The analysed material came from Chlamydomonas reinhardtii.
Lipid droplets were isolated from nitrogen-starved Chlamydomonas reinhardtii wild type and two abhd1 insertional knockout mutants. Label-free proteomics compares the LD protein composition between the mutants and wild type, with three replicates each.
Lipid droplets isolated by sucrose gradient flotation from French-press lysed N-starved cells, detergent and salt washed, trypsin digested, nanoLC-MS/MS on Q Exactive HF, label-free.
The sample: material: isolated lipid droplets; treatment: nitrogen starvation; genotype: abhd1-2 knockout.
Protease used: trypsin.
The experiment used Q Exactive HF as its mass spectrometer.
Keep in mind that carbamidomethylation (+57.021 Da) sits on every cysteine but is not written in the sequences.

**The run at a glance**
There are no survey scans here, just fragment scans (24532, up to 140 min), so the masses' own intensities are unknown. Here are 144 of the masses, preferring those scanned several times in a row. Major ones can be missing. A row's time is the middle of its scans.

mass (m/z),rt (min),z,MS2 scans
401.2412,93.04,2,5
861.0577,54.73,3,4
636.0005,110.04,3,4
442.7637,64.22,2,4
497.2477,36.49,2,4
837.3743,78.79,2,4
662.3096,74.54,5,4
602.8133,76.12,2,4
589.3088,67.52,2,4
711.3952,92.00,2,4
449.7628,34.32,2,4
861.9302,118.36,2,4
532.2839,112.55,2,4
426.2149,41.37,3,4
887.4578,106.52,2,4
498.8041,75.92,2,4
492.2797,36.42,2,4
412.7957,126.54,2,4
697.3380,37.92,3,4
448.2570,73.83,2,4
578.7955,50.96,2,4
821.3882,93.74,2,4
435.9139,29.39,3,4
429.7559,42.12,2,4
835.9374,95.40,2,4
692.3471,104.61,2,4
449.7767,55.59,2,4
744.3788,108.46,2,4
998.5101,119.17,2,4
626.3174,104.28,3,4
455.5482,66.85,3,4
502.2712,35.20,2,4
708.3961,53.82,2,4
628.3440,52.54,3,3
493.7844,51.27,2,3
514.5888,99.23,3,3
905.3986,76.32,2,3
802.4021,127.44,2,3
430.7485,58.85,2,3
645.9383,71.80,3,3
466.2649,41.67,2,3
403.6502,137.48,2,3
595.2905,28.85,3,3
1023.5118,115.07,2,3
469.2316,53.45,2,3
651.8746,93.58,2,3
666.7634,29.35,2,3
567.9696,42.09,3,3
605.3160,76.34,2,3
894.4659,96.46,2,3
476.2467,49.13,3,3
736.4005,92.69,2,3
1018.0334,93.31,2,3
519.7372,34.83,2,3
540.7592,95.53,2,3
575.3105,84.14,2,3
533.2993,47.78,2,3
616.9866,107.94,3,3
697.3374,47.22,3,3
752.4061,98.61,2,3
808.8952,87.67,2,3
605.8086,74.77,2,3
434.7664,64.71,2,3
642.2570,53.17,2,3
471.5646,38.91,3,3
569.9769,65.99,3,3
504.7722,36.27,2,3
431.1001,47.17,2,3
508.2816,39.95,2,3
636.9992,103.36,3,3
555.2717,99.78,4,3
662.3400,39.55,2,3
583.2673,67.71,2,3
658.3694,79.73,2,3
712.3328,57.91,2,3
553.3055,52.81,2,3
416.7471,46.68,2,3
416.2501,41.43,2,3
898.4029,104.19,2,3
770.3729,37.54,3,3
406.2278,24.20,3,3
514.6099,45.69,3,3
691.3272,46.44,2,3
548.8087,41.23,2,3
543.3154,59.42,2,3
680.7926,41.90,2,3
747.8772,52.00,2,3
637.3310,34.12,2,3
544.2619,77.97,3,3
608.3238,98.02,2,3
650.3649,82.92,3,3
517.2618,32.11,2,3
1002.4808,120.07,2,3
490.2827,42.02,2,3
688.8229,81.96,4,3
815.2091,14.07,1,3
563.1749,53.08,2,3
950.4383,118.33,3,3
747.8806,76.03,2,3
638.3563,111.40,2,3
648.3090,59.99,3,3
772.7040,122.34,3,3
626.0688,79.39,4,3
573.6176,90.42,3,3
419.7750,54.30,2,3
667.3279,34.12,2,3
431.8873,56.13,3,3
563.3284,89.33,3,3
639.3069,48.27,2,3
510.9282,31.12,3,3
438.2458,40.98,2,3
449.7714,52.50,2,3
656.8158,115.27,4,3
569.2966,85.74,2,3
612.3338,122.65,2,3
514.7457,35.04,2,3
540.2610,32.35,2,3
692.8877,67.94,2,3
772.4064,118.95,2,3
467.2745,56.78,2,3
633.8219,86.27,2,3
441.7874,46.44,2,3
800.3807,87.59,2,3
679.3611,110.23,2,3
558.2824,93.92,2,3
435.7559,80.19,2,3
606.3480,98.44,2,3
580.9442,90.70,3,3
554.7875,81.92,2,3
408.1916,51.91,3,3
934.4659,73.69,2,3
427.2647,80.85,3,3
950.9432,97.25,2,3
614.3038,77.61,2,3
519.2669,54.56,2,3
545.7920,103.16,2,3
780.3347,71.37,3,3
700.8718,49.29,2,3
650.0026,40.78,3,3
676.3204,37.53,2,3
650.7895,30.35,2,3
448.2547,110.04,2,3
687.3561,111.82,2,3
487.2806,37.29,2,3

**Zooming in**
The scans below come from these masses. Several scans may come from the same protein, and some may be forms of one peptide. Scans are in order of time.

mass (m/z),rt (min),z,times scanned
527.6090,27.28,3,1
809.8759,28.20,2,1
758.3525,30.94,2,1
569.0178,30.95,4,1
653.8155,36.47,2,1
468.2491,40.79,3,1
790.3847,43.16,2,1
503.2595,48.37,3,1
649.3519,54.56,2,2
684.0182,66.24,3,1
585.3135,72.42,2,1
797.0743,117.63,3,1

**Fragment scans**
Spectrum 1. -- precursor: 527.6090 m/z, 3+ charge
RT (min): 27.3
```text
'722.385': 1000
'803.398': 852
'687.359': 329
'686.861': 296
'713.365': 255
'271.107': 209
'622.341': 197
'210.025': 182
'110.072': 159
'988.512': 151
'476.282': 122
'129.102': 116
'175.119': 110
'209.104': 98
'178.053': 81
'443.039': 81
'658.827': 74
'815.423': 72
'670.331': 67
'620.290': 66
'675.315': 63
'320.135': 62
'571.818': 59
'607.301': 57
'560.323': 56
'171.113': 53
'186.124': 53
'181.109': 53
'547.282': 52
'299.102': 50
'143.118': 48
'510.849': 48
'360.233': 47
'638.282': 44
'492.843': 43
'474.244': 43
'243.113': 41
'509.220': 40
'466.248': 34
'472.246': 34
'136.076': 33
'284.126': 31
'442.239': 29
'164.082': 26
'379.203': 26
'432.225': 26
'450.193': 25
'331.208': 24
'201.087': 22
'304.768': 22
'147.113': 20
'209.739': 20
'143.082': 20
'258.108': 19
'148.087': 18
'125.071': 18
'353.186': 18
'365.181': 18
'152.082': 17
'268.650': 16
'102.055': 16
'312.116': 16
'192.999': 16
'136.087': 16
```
Interpretation: HAETLGAGRPDSTLR, probability 90%
From: Peroxin/Ferlin domain-containing protein (CHLRE_17g728250v5, A0A2K3CQS6)
Fragment assignments: immonium E = 102.055 | immonium H = 110.072 | internal LG-CO = 143.118 | internal LG = 171.113 | y1 = 175.119 | a2 = 181.109 | y3-H2O++ = 186.124 | internal AE = 201.087 | b2 = 209.104 | b3-H2O = 320.135 | y8-H2O++ = 442.239 | y4 = 476.282 | y11++ = 571.818 | y12++ = 622.341 | y13++ = 686.861 | y13++ M+1 = 687.359 | y14++ = 722.385

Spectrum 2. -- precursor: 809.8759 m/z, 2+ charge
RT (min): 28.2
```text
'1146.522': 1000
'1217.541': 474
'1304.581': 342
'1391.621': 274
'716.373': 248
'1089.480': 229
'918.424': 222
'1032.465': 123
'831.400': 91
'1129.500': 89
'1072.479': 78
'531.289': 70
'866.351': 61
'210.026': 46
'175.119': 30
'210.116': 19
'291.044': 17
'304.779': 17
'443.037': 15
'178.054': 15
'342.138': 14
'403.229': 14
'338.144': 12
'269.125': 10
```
Interpretation: AGVSSAGGNSDNAGALDR, probability 99%
From: NAR1.3 (Q6IYG1)
Fragment assignments: y1 = 175.119 | y3 = 403.229 | y5 = 531.289 | y7 = 716.373 | y8 = 831.400 | y9 = 918.424 | y10 = 1032.465 | y11-NH3 = 1072.479 | y11 = 1089.480 | y12-NH3 = 1129.500 | y12 = 1146.522 | y13 = 1217.541 | y14 = 1304.581 | y15 = 1391.621

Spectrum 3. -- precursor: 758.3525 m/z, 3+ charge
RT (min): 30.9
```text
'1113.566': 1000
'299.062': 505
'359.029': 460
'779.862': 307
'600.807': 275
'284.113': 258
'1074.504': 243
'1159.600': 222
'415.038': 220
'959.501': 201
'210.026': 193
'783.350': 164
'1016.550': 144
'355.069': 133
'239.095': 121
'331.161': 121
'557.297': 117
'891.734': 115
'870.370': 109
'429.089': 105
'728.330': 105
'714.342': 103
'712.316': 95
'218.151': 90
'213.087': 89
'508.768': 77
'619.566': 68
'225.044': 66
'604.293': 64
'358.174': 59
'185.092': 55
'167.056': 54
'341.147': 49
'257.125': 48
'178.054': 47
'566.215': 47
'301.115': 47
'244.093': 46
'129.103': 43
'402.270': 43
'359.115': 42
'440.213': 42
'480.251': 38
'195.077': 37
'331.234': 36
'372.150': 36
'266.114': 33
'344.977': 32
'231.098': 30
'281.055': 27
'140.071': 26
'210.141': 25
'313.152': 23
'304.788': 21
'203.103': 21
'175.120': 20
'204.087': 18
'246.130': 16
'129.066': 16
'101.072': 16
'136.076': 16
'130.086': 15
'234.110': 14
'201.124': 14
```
Interpretation: ETAGQDLNEDSPGPHDHAAIAK, probability 90%
From: NAR1.3 (Q6IYG1)
Fragment assignments: immonium Q = 101.072 | y1-H2O = 129.103 | y1-NH3 = 130.086 | y2-NH3 = 201.124 | a2 = 203.103 | b2-H2O = 213.087 | y2 = 218.151 | b2 = 231.098 | internal AGQ = 257.125 | internal GQD = 301.115 | y3 = 331.234 | b4-H2O = 341.147 | internal TAGQ = 358.174 | internal AGQD = 372.150 | y4 = 402.270 | y9++ = 480.251 | y10++ = 508.768 | y11++ = 557.297 | y12++ = 600.807 | y14-NH3++ = 714.342 | y15++ = 779.862 | y9 = 959.501 | y11 = 1113.566

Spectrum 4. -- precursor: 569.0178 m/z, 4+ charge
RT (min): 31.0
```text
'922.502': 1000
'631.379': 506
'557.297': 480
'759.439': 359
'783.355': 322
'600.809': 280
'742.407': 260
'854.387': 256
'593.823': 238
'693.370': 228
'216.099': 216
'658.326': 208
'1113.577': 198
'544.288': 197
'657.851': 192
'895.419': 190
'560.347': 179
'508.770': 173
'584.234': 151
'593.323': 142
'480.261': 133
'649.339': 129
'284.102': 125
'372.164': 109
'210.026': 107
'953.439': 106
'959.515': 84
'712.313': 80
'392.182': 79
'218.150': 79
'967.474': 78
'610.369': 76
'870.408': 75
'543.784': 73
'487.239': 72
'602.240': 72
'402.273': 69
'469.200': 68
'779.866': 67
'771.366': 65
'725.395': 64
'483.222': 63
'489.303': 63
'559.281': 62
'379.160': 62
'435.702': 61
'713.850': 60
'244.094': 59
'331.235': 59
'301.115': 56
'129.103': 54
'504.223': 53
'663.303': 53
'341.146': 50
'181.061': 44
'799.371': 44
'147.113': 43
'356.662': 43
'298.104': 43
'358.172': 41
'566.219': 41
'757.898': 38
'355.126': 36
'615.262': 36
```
The same neutral mass as scan 3, at another charge and at about the same time. The peaks in common include that scan's y4, y9, y9++, y10++, y11, y11++, y12++ and y15++.
Interpretation: ETAGQDLNEDSPGPHDHAAIAK, probability 99%
From: NAR1.3 (Q6IYG1)
Fragment assignments: y1-H2O = 129.103 | y1 = 147.113 | y2 = 218.150 | internal GQD = 301.115 | y3 = 331.235 | b4-H2O = 341.146 | internal TAGQ = 358.172 | y4 = 402.273 | b5-H2O = 469.200 | y9++ = 480.261 | internal PGPHD = 504.223 | y10++ = 508.770 | y11++ = 557.297 | b6-H2O = 584.234 | y12++ = 600.809 | b6 = 602.240 | y6 = 610.369 | y13++ = 658.326 | y14-H2O++ = 713.850 | y7 = 725.395 | y15++ = 779.866 | y9 = 959.515 | y11 = 1113.577

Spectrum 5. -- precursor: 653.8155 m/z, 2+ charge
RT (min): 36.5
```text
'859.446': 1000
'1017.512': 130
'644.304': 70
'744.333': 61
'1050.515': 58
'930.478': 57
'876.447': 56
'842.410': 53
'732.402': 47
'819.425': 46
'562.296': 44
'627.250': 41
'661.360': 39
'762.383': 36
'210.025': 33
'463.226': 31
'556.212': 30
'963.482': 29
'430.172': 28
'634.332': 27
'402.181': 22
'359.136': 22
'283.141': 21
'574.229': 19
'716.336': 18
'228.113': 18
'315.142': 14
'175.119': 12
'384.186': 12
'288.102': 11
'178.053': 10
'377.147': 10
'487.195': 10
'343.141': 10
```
Interpretation: AAM(ox)SAPGAVAGMTR, probability 90%
From: YdbS-like PH domain-containing protein (CHLRE_01g025350v5, A0A2K3E6F2)
Fragment assignments: y1 = 175.119 | b4-H2O = 359.136 | b4 = 377.147 | b5-CH4SO = 384.186 | b5-H2O = 430.172 | y6 = 634.332 | y8 = 762.383 | y9-NH3 = 842.410 | y9 = 859.446 | y10 = 930.478 | y11 = 1017.512

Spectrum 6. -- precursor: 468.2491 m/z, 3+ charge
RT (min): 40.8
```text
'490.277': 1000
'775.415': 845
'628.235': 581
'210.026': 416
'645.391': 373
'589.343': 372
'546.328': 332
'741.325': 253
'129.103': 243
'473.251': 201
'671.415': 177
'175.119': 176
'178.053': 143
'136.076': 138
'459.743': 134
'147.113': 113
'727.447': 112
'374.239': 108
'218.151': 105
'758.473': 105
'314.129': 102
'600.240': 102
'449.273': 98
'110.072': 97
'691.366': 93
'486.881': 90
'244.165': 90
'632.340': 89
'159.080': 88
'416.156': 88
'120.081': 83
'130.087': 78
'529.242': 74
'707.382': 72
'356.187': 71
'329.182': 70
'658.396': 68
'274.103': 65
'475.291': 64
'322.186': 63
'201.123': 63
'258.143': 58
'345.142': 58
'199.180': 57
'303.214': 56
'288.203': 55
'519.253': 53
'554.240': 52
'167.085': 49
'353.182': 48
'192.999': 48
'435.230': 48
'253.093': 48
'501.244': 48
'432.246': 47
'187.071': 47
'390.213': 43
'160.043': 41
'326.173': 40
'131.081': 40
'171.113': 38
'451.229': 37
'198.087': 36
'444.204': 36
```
Interpretation: QTYDHIVATGVAK, probability 99%
From: NAR1.3 (Q6IYG1)
Fragment assignments: immonium H = 110.072 | y1-H2O = 129.103 | y1-NH3 = 130.087 | immonium Y = 136.076 | y1 = 147.113 | y2-NH3 = 201.123 | y2 = 218.151 | internal TGV = 258.143 | b5-H2O++ = 314.129 | internal VATG = 329.182 | y4 = 374.239 | internal YDH = 416.156 | y5 = 475.291 | internal YDHI = 529.242 | y6 = 546.328 | b5-NH3 = 628.235 | y7 = 645.391 | b6-NH3 = 741.325 | y8 = 758.473

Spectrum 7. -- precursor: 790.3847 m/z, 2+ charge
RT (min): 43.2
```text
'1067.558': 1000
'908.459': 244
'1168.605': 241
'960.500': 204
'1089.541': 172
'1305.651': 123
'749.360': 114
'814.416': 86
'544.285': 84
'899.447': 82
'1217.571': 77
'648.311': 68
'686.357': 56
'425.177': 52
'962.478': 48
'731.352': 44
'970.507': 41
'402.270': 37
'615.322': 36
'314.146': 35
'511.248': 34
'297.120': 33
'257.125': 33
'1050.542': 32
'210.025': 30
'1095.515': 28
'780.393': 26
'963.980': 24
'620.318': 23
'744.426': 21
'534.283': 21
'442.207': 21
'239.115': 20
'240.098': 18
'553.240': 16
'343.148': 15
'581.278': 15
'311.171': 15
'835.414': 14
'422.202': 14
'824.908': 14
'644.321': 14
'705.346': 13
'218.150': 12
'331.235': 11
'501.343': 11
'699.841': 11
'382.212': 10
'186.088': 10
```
Interpretation: LSCQESENEVALAK with an M+2 precursor, probability 90%
From: Band 7 domain-containing protein (CHLRE_02g095080v5, A0A2K3E1N9)
Fragment assignments: y2 = 218.150 | y3 = 331.235 | b3-H2O = 343.148 | y4 = 402.270 | y5 = 501.343 | y7 = 744.426 | y9 = 960.500 | y10 = 1089.541

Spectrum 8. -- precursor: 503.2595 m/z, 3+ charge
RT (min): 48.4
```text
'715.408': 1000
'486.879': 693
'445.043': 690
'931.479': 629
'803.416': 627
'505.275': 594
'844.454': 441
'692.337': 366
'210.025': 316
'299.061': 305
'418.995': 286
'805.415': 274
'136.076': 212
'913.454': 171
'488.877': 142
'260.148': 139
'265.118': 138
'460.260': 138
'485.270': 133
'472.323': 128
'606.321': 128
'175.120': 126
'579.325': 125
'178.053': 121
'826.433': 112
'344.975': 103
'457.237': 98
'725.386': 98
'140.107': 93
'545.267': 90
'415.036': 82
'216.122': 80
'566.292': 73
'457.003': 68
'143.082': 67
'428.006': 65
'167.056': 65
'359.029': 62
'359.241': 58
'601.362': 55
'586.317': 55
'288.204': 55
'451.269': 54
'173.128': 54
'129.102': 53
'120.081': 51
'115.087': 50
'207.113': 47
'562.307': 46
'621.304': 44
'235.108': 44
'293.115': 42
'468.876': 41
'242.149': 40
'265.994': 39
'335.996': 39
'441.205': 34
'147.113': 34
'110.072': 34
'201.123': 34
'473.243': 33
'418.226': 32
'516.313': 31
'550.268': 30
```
Interpretation: AAAYSLQSHQYIR, probability 99%
From: Band 7 domain-containing protein (CHLRE_02g095080v5, A0A2K3E1N9)
Fragment assignments: immonium H = 110.072 | a2 = 115.087 | immonium Y = 136.076 | b2 = 143.082 | y1 = 175.120 | y2 = 288.204 | y3 = 451.269 | y7-H2O++ = 457.237 | y9++ = 566.292 | y4 = 579.325 | y6 = 803.416 | y7-H2O = 913.454 | y7 = 931.479

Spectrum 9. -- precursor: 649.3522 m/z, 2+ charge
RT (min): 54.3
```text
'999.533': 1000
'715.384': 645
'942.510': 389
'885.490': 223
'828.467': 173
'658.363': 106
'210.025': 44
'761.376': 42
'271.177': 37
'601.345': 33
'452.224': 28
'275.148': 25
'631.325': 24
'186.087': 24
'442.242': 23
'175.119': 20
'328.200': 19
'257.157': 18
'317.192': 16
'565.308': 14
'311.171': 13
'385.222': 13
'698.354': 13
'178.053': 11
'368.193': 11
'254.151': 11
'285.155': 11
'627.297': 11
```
Interpretation: AGGLGGGLGGGNIAAR, probability 99%
From: YdbS-like PH domain-containing protein (CHLRE_01g025350v5, A0A2K3E6F2)
Fragment assignments: y1 = 175.119 | b3 = 186.087 | internal GNI = 285.155 | y3 = 317.192 | b7-H2O = 452.224 | b8-H2O = 565.308 | y6 = 601.345 | y7 = 658.363 | y8-NH3 = 698.354 | y8 = 715.384 | y9 = 828.467 | y10 = 885.490 | y11 = 942.510 | y12 = 999.533

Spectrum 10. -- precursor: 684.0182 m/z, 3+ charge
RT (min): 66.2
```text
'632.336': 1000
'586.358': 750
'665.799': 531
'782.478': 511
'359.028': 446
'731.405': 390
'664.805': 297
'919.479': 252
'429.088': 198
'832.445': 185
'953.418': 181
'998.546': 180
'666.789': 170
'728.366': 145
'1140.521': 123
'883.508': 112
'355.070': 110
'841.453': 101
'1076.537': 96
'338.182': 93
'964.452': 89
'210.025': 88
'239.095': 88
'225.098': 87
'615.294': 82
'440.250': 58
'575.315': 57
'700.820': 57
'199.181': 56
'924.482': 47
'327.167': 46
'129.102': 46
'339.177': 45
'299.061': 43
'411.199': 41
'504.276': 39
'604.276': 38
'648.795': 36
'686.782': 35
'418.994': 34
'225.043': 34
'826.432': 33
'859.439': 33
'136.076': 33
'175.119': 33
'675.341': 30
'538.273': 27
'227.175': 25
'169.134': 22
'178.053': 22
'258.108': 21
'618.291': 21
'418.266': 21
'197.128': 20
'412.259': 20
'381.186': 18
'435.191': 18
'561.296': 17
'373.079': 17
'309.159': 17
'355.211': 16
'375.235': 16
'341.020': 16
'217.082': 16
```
Interpretation: TKSSEAEYGVDTPVPASALK, probability 90%
From: Mitochondrial NADH:ubiquinone oxidoreductase 23 kDa subunit (CHLRE_14g617826v5, Q6QAY4)
Fragment assignments: y1-H2O = 129.102 | immonium Y = 136.076 | internal PASA = 327.167 | y4 = 418.266 | internal PASAL = 440.250 | y6 = 586.358 | y8 = 782.478 | y9 = 883.508 | b9 = 953.418 | y10 = 998.546
Another precursor seems to contribute: LIYSHNLTSTSTVGAEVTR/3 at m/z 683.69, with y1 = 175.119 | b2 = 227.175 | y3 = 375.235 | y4 = 504.276 | y5 = 575.315 | y6 = 632.336 | b6 = 728.366 | y7 = 731.405 | y8 = 832.445 | b7 = 841.453 | y9 = 919.479

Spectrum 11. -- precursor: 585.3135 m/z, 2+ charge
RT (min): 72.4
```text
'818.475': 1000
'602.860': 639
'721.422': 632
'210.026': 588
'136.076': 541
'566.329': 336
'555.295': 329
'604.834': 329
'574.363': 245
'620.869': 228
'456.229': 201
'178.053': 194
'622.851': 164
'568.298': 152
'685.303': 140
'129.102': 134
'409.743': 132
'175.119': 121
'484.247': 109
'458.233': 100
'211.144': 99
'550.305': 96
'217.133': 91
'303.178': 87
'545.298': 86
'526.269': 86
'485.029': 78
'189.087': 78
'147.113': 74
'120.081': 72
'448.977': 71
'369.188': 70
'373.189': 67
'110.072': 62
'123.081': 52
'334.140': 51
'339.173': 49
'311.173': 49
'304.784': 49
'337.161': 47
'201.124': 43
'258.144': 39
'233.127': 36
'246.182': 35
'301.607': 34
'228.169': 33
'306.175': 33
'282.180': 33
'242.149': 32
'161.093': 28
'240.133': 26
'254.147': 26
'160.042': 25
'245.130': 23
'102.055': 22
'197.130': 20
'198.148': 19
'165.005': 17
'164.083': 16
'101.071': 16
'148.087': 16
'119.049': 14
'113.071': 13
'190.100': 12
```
Interpretation: TSYPFGATVVK, probability 99%
From: NAR1.3 (Q6IYG1)
Fragment assignments: immonium F = 120.081 | y1-H2O = 129.102 | immonium Y = 136.076 | y1 = 147.113 | a2 = 161.093 | b2 = 189.087 | y2-H2O = 228.169 | y2 = 246.182 | b3-H2O = 334.140 | internal PFGA = 373.189 | y8++ = 409.743 | y6 = 574.363 | y7 = 721.422 | y8 = 818.475

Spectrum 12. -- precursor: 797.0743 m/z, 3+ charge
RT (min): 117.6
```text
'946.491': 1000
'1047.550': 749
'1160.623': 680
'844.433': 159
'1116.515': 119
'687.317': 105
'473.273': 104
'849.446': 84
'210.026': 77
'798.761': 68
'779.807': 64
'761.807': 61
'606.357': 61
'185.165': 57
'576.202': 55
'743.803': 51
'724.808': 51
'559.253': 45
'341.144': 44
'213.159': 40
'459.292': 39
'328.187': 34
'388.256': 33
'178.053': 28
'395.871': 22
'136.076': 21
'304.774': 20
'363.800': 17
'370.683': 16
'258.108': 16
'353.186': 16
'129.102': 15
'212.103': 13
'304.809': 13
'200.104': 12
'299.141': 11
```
Interpretation: LVDAANAM(ox)DQAIITPNEFAQIK, probability 90%
From: YdbS-like PH domain-containing protein (CHLRE_01g025350v5, A0A2K3E6F2)
Fragment assignments: y1-H2O = 129.102 | a2 = 185.165 | internal QA = 200.104 | internal PN = 212.103 | b2 = 213.159 | internal DAA = 258.108 | b3 = 328.187 | internal PNE = 341.144 | y3 = 388.256 | y4 = 459.292 | internal PNEFA = 559.253 | y5 = 606.357 | y7 = 849.446 | y8 = 946.491 | y9 = 1047.550 | b11 = 1116.515 | y10 = 1160.623

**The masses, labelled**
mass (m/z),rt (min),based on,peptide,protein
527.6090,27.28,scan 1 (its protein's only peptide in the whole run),HAETLGAGRPDSTLR,Peroxin/Ferlin domain-containing protein (A0A2K3CQS6) (rests on one peptide)
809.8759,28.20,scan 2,AGVSSAGGNSDNAGALDR,NAR1.3 (Q6IYG1)
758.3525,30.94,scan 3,ETAGQDLNEDSPGPHDHAAIAK,NAR1.3 (Q6IYG1)
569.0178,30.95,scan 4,ETAGQDLNEDSPGPHDHAAIAK,NAR1.3 (Q6IYG1)
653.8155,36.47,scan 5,AAM(ox)SAPGAVAGMTR,YdbS-like PH domain-containing protein (A0A2K3E6F2)
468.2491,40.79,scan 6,QTYDHIVATGVAK,NAR1.3 (Q6IYG1)
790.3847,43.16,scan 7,LSCQESENEVALAK with an M+2 precursor,Band 7 domain-containing protein (A0A2K3E1N9)
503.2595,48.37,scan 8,AAAYSLQSHQYIR,Band 7 domain-containing protein (A0A2K3E1N9)
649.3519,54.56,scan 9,AGGLGGGLGGGNIAAR,YdbS-like PH domain-containing protein (A0A2K3E6F2)
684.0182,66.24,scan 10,TKSSEAEYGVDTPVPASALK,Mitochondrial NADH:ubiquinone oxidoreductase 23 kDa subunit (Q6QAY4)
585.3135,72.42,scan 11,TSYPFGATVVK,NAR1.3 (Q6IYG1)
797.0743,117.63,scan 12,LVDAANAM(ox)DQAIITPNEFAQIK,YdbS-like PH domain-containing protein (A0A2K3E6F2)

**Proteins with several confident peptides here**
- Scans 2, 3, 4, 6 and 11: 4 peptides of NAR1.3 (Q6IYG1). These scans cover residues 156-168, 300-310 and 460-499 of its 561 residues.
- Scans 5, 9 and 12: 3 peptides of YdbS-like PH domain-containing protein (CHLRE_01g025350v5, A0A2K3E6F2). These scans cover residues 94-123 and 159-180 of its 189 residues.
- Scans 7 and 8: 2 peptides of Band 7 domain-containing protein (CHLRE_02g095080v5, A0A2K3E1N9). These scans cover residues 206-218 and 534-547 of its 646 residues.